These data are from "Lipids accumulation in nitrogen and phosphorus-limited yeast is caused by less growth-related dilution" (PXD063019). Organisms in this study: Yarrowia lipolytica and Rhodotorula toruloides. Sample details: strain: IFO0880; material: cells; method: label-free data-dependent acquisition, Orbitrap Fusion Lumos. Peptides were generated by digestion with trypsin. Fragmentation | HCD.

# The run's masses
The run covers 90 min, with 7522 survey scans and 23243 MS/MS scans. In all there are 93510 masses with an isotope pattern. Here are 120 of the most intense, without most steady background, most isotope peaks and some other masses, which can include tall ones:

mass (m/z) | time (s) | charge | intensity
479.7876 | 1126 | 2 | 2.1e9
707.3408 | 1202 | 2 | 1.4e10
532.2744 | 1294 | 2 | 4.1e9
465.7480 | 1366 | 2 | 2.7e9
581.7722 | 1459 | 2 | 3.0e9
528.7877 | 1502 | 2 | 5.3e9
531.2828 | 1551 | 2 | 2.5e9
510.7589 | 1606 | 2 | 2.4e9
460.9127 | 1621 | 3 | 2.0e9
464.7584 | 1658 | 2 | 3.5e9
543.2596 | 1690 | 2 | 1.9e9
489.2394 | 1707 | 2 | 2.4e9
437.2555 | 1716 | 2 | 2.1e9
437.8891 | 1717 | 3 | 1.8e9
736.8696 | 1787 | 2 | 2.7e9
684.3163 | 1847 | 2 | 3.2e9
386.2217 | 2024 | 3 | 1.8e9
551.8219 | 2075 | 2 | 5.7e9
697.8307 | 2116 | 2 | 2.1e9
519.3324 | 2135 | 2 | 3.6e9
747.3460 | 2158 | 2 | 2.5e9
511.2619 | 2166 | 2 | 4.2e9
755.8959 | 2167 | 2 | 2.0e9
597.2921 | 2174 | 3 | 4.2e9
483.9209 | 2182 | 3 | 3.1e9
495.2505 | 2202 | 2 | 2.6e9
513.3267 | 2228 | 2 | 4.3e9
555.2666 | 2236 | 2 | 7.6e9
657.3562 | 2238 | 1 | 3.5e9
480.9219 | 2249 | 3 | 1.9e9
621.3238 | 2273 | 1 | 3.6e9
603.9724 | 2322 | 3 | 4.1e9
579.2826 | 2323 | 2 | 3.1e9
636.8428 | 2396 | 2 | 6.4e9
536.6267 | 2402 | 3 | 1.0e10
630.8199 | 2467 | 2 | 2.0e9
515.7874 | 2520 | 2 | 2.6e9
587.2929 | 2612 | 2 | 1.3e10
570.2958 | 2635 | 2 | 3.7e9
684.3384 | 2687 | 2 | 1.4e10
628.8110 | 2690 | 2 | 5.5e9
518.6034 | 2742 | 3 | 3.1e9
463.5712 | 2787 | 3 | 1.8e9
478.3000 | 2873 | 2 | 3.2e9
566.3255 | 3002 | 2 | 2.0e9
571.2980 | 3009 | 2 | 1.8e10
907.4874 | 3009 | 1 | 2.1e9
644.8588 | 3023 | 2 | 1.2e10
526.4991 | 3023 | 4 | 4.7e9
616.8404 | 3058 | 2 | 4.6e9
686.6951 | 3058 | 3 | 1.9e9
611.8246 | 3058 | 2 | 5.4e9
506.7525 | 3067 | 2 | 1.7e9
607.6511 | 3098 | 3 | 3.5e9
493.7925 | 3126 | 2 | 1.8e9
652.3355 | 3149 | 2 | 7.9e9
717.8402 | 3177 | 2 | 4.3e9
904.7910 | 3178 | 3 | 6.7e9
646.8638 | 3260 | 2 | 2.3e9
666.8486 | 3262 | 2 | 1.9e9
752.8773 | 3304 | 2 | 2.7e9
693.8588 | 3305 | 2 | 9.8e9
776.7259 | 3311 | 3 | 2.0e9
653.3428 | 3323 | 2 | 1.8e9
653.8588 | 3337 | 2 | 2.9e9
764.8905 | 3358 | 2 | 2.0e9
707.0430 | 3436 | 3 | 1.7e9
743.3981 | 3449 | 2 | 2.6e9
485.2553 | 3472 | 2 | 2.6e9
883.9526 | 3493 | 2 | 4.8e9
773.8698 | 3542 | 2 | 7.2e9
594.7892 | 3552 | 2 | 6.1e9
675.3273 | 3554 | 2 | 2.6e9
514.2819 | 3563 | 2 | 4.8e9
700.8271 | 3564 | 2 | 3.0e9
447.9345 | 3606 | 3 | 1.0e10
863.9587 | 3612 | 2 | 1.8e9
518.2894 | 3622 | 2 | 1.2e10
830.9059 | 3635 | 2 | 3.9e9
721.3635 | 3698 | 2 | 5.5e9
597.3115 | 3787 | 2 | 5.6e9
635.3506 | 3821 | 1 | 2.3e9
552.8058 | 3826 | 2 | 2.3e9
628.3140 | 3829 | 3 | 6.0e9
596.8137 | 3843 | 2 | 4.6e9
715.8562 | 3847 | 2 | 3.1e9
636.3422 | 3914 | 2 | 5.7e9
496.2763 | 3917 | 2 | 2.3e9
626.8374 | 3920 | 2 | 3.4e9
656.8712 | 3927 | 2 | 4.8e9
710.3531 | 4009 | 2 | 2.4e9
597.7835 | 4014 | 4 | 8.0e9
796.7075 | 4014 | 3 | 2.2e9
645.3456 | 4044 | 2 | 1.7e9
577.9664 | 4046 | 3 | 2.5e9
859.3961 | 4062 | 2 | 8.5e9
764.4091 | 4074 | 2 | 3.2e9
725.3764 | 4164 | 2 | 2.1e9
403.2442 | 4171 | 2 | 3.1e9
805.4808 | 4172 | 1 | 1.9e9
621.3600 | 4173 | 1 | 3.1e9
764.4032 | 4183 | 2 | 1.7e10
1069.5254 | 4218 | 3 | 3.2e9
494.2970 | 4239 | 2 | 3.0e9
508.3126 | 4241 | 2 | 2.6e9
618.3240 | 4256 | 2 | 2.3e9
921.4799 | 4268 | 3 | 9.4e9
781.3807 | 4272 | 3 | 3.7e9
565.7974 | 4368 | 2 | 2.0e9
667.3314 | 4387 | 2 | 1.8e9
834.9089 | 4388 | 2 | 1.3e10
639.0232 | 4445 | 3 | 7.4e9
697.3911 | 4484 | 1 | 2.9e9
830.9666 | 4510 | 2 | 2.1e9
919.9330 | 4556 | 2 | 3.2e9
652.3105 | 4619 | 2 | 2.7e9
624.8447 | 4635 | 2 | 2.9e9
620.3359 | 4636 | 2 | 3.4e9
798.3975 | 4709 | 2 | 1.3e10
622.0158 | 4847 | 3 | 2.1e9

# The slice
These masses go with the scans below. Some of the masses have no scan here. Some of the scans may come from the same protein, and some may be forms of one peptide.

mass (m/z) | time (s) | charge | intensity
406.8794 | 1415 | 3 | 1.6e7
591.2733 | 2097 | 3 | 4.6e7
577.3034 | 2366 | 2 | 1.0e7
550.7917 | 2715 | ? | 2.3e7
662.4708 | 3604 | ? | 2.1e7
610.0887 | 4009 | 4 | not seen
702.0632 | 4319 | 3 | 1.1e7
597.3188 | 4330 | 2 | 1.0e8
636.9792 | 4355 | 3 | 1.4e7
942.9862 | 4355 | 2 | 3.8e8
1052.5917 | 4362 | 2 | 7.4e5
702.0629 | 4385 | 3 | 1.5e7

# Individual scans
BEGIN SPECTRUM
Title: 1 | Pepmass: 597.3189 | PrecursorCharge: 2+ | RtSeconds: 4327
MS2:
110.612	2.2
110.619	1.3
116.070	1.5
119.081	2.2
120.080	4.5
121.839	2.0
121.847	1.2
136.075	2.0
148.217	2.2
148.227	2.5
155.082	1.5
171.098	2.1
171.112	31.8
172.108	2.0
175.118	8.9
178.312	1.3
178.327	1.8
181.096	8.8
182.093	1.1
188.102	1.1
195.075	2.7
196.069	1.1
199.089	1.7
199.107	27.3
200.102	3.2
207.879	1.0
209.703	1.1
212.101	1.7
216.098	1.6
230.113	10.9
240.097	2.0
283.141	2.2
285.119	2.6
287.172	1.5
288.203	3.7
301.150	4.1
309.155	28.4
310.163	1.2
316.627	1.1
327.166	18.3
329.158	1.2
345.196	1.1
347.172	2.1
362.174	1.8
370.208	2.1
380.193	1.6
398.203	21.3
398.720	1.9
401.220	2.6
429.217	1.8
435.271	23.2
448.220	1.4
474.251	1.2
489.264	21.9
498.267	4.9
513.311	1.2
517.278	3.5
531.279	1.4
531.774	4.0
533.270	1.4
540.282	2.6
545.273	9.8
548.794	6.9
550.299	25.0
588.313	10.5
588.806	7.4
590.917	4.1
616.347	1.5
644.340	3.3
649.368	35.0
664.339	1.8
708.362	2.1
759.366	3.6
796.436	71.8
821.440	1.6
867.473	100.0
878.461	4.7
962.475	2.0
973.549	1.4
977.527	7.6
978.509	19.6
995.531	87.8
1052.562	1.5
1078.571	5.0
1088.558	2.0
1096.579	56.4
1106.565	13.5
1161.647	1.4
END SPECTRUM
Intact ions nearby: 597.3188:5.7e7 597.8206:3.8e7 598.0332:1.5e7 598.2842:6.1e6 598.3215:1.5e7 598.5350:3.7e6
Ranked matches:
- PTQAFVDFLR: 99%
From: Armadillo-type fold (FGENESH: predicted gene_17.100, A0A0K3CVP4)
Peak annotations:
imm(F): 120.080
a2: 171.112
internal QA-28: 172.108
y1: 175.118
b2-18: 181.096
b2: 199.107
internal QA: 200.102
internal TQ-18: 212.101
internal TQ: 230.113
internal TQA-18: 283.141
y2: 288.203
internal TQA: 301.150
b3-18: 309.155
b3: 327.166
internal QAF: 347.172
internal FVD: 362.174
a4: 370.208
b4-18: 380.193
b4: 398.203
y6^2+: 398.720
y3: 435.271
internal TQAF: 448.220
y8-18^2+: 489.264
y8^2+: 498.267
a5: 517.278
y4-17: 533.270
y9-17^2+: 540.282
b5: 545.273
y9^2+: 548.794
y4: 550.299
p-18^2+: 588.313
p-17^2+: 588.806
a6: 616.347
b6: 644.340
y5: 649.368
b7: 759.366
y6: 796.436
y7: 867.473
y8-18: 977.527
y8-17: 978.509
y8: 995.531
y9-18: 1078.571
y9: 1096.579

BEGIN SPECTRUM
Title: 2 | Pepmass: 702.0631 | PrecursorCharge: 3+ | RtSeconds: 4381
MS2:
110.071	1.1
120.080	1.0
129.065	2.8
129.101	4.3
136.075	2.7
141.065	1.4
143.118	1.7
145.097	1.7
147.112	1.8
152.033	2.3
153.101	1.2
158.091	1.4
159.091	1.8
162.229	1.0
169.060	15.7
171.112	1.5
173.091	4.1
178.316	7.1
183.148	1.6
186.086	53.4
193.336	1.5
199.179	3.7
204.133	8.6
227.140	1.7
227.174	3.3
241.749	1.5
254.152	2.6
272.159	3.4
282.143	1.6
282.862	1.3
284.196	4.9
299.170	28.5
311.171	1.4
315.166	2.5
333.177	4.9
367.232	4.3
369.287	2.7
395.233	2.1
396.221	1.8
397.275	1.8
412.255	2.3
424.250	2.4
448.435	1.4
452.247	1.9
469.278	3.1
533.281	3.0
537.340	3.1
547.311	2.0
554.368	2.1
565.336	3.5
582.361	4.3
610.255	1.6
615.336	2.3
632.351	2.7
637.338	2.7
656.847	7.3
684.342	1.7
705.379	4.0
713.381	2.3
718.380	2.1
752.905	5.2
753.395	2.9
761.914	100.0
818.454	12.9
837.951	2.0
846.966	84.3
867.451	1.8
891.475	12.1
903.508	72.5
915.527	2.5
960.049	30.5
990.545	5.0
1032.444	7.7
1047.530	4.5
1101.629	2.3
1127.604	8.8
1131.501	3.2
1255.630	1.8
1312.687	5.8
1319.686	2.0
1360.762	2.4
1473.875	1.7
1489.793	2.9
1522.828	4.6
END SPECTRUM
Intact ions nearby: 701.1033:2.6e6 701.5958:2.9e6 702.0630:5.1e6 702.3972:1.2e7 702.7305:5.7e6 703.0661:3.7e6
Ranked matches:
- GQILGLPIGQHVSVSATIEGK: 50%
- GQILGLPIGQHVSVSATLEGK: 50%
I/L variants: identical fragment masses.
From: NADH-cytochrome b5 reductase (FGENESH: predicted gene_3.399, A0A0K3CBS1)
Peak annotations under the best match:
imm(H): 110.071
y1-18: 129.101
internal LG-28: 143.118
internal AT-28: 145.097
y1: 147.112
a2: 158.091
b2-17: 169.060
internal LG: 171.112
internal AT: 173.091
b2: 186.086
internal IL-28: 199.179
y2: 204.133
internal IL: 227.174
b3-17: 282.143
internal ILG: 284.196
b3: 299.170
y3-18: 315.166
y3: 333.177
b4-17: 395.233
internal PIGQ: 396.221
b4: 412.255
b5-17: 452.247
b5: 469.278
internal PIGQH: 533.281
y5: 547.311
a6: 554.368
b6-17: 565.336
b6: 582.361
internal PIGQHV: 632.351
y13^2+: 656.847
y7: 705.379
y14^2+: 713.381
y15-18^2+: 752.905
y15-17^2+: 753.395
y15^2+: 761.914
y16^2+: 818.454
y17-18^2+: 837.951
y17^2+: 846.966
y9: 891.475
y18^2+: 903.508
y19^2+: 960.049
y10: 990.545
y11: 1127.604
y13: 1312.687
y15: 1522.828

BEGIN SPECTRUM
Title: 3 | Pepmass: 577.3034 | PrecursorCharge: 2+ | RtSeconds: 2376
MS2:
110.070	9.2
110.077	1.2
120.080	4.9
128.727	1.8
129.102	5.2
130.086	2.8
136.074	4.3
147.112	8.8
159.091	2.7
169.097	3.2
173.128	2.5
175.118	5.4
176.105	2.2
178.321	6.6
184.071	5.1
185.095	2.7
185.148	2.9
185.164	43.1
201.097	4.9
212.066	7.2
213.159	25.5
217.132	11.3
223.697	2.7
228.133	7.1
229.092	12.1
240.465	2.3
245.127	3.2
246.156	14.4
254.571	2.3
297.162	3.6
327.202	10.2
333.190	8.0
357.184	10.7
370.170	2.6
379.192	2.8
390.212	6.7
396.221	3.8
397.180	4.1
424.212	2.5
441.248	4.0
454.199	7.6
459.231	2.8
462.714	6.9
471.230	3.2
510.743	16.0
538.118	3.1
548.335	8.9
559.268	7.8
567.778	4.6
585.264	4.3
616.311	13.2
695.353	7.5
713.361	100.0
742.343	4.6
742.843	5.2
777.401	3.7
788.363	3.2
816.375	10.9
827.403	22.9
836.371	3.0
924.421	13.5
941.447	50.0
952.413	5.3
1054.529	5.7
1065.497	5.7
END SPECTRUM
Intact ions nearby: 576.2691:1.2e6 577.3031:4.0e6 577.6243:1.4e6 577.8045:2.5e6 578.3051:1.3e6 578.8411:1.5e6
Ranked matches:
- VLNNPPEGWK: 99%
From: NADH-cytochrome b5 reductase (FGENESH: predicted gene_3.399, A0A0K3CBS1)
Peak annotations:
y1-18: 129.102
y1-17: 130.086
y1: 147.112
imm(W): 159.091
a2: 185.164
internal NN-28: 201.097
b2: 213.159
internal LN: 228.133
internal NN: 229.092
b3: 327.202
y2: 333.190
y6^2+: 357.184
y3: 390.212
b4: 441.248
y8-17^2+: 462.714
y8^2+: 471.230
y5: 616.311
y6-18: 695.353
y6: 713.361
y7: 827.403
y8-17: 924.421
y8: 941.447
y9: 1054.529

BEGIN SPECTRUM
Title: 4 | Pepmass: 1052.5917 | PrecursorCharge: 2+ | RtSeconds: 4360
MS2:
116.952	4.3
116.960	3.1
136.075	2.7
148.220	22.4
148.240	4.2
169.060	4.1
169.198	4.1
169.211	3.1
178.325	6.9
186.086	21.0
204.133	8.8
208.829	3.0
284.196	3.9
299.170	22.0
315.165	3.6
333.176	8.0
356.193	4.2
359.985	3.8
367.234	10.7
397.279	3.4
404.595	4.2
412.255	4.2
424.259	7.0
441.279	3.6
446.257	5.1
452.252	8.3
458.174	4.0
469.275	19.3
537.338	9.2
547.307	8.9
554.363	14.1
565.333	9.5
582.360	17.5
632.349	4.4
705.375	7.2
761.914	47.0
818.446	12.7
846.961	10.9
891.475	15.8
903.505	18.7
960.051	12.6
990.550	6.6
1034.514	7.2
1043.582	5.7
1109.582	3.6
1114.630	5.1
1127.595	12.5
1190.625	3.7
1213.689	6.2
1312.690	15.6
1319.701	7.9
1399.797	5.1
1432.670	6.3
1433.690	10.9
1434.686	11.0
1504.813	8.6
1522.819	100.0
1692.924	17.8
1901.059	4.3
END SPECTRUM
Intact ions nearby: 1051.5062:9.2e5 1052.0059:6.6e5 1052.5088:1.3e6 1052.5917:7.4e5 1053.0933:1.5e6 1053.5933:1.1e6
Ranked matches:
- GQILGLPIGQHVSVSATIEGK: 50%
- GQILGLPIGQHVSVSATLEGK: 50%
I/L variants: identical fragment masses.
From: NADH-cytochrome b5 reductase (FGENESH: predicted gene_3.399, A0A0K3CBS1)
Peak annotations under the best match:
b2-17: 169.060
b2: 186.086
y2: 204.133
internal ILG: 284.196
b3: 299.170
y3-18: 315.165
y3: 333.176
internal ILGL: 397.279
b4: 412.255
a5: 441.279
y4: 446.257
b5-17: 452.252
b5: 469.275
y5: 547.307
a6: 554.363
b6-17: 565.333
b6: 582.360
internal PIGQHV: 632.349
y7: 705.375
y15^2+: 761.914
y16^2+: 818.446
y17^2+: 846.961
y9: 891.475
y18^2+: 903.505
y19^2+: 960.051
y10: 990.550
p-18^2+: 1043.582
y11-18: 1109.582
b11: 1114.630
y11: 1127.595
b12: 1213.689
y13: 1312.690
b14: 1399.797
y15-18: 1504.813
y15: 1522.819
y17: 1692.924
b19: 1901.059

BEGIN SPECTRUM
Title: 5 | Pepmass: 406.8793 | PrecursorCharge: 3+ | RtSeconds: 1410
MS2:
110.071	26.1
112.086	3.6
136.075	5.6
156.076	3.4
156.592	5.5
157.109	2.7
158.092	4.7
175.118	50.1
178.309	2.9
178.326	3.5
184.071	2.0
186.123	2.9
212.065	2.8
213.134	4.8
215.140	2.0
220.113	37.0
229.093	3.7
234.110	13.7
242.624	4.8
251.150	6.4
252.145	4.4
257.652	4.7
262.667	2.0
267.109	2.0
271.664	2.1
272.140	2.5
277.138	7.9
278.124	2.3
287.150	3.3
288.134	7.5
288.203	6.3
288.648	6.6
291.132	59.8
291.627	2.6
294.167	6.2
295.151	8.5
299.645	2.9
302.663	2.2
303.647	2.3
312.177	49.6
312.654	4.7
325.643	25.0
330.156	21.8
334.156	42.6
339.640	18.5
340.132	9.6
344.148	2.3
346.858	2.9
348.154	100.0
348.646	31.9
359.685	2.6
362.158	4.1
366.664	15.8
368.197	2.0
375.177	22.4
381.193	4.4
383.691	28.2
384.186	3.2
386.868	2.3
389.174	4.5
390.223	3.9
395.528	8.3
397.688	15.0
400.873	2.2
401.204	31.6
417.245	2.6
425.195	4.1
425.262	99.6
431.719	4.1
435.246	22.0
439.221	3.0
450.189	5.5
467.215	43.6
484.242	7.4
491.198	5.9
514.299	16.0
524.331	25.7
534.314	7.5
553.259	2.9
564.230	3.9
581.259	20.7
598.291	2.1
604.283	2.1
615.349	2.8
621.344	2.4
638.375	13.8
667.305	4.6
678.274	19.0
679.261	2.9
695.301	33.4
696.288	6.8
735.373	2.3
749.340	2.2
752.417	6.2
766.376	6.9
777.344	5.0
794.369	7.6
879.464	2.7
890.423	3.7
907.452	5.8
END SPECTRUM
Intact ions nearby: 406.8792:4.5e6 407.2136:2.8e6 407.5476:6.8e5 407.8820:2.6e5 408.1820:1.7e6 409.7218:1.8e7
Ranked matches: unknown

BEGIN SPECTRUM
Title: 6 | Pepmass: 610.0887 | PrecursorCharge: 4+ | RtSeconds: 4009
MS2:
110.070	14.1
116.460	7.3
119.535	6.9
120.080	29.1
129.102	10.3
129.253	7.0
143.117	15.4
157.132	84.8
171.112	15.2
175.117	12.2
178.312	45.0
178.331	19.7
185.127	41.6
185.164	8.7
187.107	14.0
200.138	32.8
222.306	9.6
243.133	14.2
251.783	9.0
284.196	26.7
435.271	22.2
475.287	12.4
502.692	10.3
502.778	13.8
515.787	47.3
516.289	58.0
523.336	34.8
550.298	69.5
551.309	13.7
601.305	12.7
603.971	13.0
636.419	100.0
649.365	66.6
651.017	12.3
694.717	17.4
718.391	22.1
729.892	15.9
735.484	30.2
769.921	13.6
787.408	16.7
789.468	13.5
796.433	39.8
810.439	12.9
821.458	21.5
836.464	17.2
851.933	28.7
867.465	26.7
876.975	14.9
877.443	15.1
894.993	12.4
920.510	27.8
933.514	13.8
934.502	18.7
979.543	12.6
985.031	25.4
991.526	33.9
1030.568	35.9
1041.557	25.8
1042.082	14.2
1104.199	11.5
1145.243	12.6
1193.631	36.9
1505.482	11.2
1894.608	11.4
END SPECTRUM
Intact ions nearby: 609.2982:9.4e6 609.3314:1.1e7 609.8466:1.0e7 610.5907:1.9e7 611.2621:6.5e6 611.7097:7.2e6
Compared with scan 1, this peptide measures about 1243.70 Da heavier. The peaks in common include scan 1's y1, y3, y4, y5, y6 and y7.
Ranked matches:
- AVRPVLVEN[+0.9840]HKPTQAFVDFLR: 99%
From: Armadillo-type fold (FGENESH: predicted gene_17.100, A0A0K3CVP4)
Peak annotations:
imm(H): 110.070
imm(F): 120.080
a2: 143.117
b2: 171.112
y1: 175.117
y3: 435.271
b5: 523.336
y4: 550.298
y15^3+: 601.305
b6: 636.419
y5: 649.365
y12^2+: 729.892
b7: 735.484
y13^2+: 787.408
y6: 796.433
b15^2+: 821.458
y14^2+: 851.933
y7: 867.465
b16^2+: 894.993
b9: 979.543
y10: 1193.631

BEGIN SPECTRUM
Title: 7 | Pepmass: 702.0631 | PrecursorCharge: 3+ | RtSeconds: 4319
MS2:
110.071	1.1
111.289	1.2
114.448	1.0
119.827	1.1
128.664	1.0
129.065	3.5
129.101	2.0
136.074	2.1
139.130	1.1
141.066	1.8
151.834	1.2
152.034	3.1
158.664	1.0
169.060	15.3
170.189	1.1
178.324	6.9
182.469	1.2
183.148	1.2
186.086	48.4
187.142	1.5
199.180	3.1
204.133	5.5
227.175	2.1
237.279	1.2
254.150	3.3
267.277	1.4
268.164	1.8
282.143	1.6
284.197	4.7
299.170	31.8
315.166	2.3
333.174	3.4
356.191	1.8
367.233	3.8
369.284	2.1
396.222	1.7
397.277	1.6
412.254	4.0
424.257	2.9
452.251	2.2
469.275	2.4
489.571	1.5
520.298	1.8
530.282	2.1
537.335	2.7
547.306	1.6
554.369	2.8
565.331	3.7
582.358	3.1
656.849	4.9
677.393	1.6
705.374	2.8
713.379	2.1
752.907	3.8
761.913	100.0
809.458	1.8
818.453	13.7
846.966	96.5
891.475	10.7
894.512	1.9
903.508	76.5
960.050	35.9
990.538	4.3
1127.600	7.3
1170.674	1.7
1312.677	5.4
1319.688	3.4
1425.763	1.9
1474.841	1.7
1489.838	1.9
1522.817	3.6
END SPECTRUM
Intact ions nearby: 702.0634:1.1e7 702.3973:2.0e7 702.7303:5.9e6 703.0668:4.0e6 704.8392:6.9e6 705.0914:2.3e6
Ranked matches:
- GQILGLPIGQHVSVSATIEGK: 50%
- GQILGLPIGQHVSVSATLEGK: 50%
I/L variants: identical fragment masses.
From: NADH-cytochrome b5 reductase (FGENESH: predicted gene_3.399, A0A0K3CBS1)
Peak annotations under the best match:
imm(H): 110.071
y1-18: 129.101
b2-17: 169.060
b2: 186.086
internal IL-28: 199.180
y2: 204.133
internal IL: 227.175
internal GLP: 268.164
b3-17: 282.143
internal ILG: 284.197
b3: 299.170
y3-18: 315.166
y3: 333.174
internal PIGQ: 396.222
internal ILGL: 397.277
b4: 412.254
b5-17: 452.251
b5: 469.275
y5-17: 530.282
y5: 547.306
b6-17: 565.331
b6: 582.358
y13^2+: 656.849
y7: 705.374
y14^2+: 713.379
y15-18^2+: 752.907
y15^2+: 761.913
y16^2+: 818.453
y17^2+: 846.966
y9: 891.475
y18^2+: 903.508
y19^2+: 960.050
y10: 990.538
y11: 1127.600
y13: 1312.677
y14: 1425.763
y15: 1522.817

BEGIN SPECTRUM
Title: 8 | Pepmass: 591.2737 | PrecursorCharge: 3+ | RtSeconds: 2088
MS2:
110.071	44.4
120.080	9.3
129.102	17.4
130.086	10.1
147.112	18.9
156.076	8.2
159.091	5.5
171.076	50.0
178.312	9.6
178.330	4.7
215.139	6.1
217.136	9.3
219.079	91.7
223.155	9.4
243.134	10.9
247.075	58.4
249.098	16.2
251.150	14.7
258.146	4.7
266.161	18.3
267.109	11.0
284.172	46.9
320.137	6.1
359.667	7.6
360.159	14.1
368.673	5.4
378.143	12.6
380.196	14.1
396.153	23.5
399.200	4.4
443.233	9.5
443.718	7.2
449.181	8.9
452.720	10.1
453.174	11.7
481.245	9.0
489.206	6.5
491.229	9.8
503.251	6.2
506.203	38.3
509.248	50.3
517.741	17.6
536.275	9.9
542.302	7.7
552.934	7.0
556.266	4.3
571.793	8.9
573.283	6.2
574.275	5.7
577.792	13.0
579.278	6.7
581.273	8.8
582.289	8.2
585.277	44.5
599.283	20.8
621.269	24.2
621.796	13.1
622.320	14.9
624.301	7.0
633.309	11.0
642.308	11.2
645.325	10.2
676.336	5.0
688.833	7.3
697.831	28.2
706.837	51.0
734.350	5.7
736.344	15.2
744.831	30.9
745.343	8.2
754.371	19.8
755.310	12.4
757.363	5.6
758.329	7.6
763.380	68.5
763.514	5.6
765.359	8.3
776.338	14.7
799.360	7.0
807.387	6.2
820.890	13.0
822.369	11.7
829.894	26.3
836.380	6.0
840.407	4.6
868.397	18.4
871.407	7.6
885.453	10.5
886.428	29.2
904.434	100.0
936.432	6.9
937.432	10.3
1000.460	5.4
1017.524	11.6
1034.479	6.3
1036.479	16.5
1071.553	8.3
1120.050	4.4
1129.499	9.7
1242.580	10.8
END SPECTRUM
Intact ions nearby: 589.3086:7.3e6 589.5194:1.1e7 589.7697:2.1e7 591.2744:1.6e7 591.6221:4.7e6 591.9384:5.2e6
Ranked matches:
- DMIEEHLPAHAEDHK: 99%
From: NADH-cytochrome b5 reductase (FGENESH: predicted gene_3.399, A0A0K3CBS1)
Peak annotations:
imm(H): 110.071
y1-18: 129.102
y1-17: 130.086
y1: 147.112
internal IE-28: 215.139
a2: 219.079
internal HL-28: 223.155
internal IE: 243.134
b2: 247.075
internal EH-18: 249.098
internal HL: 251.150
y2-18: 266.161
internal EH: 267.109
y2: 284.172
y6-18^2+: 359.667
b3: 360.159
y6^2+: 368.673
internal EEH-18: 378.143
internal EHL: 380.196
internal EEH: 396.153
y3: 399.200
y8-18^2+: 443.718
y8^2+: 452.720
internal HAED: 453.174
b4: 489.206
y14^3+: 552.934
y10^2+: 577.792
y5-18: 581.273
p-18^3+: 585.277
y5: 599.283
internal PAHAED: 621.269
y11-18^2+: 633.309
y11^2+: 642.308
y12-18^2+: 697.831
y12^2+: 706.837
y6: 736.344
b13^2+: 744.831
y13-18^2+: 754.371
b6: 755.310
y13^2+: 763.380
y7: 807.387
b7: 868.397
y8-18: 886.428
y8: 904.434
y9: 1017.524
b9: 1036.479

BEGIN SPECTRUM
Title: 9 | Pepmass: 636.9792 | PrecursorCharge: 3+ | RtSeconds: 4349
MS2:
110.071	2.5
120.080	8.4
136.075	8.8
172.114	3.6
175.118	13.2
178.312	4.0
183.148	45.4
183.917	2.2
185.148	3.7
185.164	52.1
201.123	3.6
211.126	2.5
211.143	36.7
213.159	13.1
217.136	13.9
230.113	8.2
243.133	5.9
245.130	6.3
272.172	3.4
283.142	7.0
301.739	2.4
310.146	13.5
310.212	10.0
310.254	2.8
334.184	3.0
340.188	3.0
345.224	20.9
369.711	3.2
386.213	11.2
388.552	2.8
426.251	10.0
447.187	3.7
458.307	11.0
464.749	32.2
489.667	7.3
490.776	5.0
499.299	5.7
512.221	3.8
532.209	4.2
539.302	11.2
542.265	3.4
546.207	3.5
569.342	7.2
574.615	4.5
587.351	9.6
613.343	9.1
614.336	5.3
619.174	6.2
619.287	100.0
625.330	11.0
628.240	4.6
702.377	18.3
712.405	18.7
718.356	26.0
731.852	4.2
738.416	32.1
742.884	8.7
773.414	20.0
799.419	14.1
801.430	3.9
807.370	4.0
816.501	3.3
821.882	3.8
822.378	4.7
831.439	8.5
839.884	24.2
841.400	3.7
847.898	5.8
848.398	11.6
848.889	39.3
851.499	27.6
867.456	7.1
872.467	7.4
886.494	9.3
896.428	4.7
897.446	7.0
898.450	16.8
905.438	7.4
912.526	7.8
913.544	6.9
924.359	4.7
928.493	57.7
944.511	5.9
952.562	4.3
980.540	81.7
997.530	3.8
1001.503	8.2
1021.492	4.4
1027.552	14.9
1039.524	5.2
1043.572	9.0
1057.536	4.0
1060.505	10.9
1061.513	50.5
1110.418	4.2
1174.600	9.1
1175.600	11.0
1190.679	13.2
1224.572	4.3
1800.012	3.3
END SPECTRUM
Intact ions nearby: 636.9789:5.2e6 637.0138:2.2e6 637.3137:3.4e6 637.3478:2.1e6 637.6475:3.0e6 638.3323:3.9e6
Ranked matches:
- VISEQQGQELADELGLR with an aluminium ion in place of three protons (+23.958 Da) (unlocalised): 90%
From: RHTO0S10e06964g1_1 (FGENESH: predicted gene_6.115, A0A061BBH9)
Peak annotations:
y1: 175.118
a2: 185.164
b2: 213.159
y3: 345.224
y4: 458.307
y5-18: 569.342
y5: 587.351
y6: 702.377
y13-18^2+: 731.852
y7: 773.414
y15-18^2+: 839.884
y15^2+: 848.889
y8: 886.494
y16-18^2+: 896.428
y16^2+: 905.438
y9-18: 1021.492
y11: 1224.572

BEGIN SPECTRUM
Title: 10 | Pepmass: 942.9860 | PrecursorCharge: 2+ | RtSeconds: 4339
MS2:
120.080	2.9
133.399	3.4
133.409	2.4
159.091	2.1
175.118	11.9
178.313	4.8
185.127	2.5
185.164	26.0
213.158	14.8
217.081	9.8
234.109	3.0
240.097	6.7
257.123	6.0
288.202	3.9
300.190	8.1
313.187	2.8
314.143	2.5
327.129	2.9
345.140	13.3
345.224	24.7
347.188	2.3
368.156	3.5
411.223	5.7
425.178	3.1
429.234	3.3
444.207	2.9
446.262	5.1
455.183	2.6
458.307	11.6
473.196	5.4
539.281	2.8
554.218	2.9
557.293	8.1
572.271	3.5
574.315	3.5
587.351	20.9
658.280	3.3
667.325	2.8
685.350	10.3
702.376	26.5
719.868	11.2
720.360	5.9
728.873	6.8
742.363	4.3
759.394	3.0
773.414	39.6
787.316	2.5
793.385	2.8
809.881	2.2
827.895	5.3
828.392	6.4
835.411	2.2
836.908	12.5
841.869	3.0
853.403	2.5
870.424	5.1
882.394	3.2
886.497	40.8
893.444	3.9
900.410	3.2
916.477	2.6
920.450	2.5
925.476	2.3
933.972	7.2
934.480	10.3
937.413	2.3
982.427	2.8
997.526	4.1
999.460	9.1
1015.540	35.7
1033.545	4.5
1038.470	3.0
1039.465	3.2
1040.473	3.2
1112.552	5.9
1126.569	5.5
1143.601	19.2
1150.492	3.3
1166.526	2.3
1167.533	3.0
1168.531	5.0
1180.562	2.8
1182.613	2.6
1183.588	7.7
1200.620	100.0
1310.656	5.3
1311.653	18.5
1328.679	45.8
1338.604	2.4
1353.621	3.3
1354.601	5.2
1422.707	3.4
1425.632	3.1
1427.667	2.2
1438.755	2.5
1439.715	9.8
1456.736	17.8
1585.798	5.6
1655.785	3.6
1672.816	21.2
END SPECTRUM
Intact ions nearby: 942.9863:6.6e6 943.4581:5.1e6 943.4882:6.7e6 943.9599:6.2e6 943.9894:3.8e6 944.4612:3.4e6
Compared with scan 9, this peptide measures about 23.96 Da lighter. The peaks in common include that scan's b2, y1, y3, y4, y5, y6, y7 and y8. Moved by the same mass, divided by the ion's charge: scan 9's y11 to 1200.620, y15^2+ to 836.908, y16^2+ to 893.444.
Ranked matches:
- VISEQQGQELADELGLR: 99%
From: RHTO0S10e06964g1_1 (FGENESH: predicted gene_6.115, A0A061BBH9)
Peak annotations:
y1: 175.118
internal LA: 185.127
a2: 185.164
b2: 213.158
internal SE: 217.081
internal QQ: 257.123
y2: 288.202
b3: 300.190
internal QQG: 314.143
internal SEQ-18: 327.129
internal SEQ: 345.140
y3: 345.224
b4-18: 411.223
b4: 429.234
y4: 458.307
internal SEQQ: 473.196
b5-18: 539.281
b5: 557.293
y5: 587.351
b6: 685.350
y6: 702.376
y13-18^2+: 719.868
y13-17^2+: 720.360
y13^2+: 728.873
b7: 742.363
y7: 773.414
y14^2+: 793.385
y15-18^2+: 827.895
y15-17^2+: 828.392
y15^2+: 836.908
b8-17: 853.403
b8: 870.424
y8: 886.497
y16^2+: 893.444
p-18^2+: 933.972
p-17^2+: 934.480
y9-18: 997.526
b9: 999.460
y9: 1015.540
b10: 1112.552
y10-17: 1126.569
y10: 1143.601
y11-18: 1182.613
b11: 1183.588
y11: 1200.620
y12-18: 1310.656
y12-17: 1311.653
y12: 1328.679
b13: 1427.667
y13-17: 1439.715
y13: 1456.736
y14: 1585.798
y15-17: 1655.785
y15: 1672.816

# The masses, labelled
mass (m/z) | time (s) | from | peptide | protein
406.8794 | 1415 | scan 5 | unknown | -
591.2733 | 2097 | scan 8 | DMIEEHLPAHAEDHK | NADH-cytochrome b5 reductase (A0A0K3CBS1)
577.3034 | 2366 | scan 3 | VLNNPPEGWK | NADH-cytochrome b5 reductase (A0A0K3CBS1)
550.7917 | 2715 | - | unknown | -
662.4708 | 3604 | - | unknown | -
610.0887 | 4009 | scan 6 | AVRPVLVEN[+0.9840]HKPTQAFVDFLR | Armadillo-type fold (A0A0K3CVP4)
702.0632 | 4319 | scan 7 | GQILGLPIGQHVSVSATIEGK (I or L uncertain) | NADH-cytochrome b5 reductase (A0A0K3CBS1)
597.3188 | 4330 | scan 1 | PTQAFVDFLR | Armadillo-type fold (A0A0K3CVP4)
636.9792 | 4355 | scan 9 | VISEQQGQELADELGLR plus an aluminium ion in place of three protons (+23.958 Da), site not determined | RHTO0S10e06964g1_1 (A0A061BBH9)
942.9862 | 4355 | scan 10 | VISEQQGQELADELGLR | RHTO0S10e06964g1_1 (A0A061BBH9)
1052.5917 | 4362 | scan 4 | GQILGLPIGQHVSVSATIEGK (I or L uncertain) | NADH-cytochrome b5 reductase (A0A0K3CBS1)
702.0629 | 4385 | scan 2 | GQILGLPIGQHVSVSATIEGK (I or L uncertain) | NADH-cytochrome b5 reductase (A0A0K3CBS1)

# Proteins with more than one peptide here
- Scans 1 and 6: 2 peptides of Armadillo-type fold (FGENESH: predicted gene_17.100, A0A0K3CVP4). These scans cover residues 343-363 of its 1058 residues.
- Scans 2, 3, 4, 7 and 8: 3 peptides of NADH-cytochrome b5 reductase (FGENESH: predicted gene_3.399, A0A0K3CBS1). These scans cover residues 92-112, 237-246 and 255-269 of its 307 residues.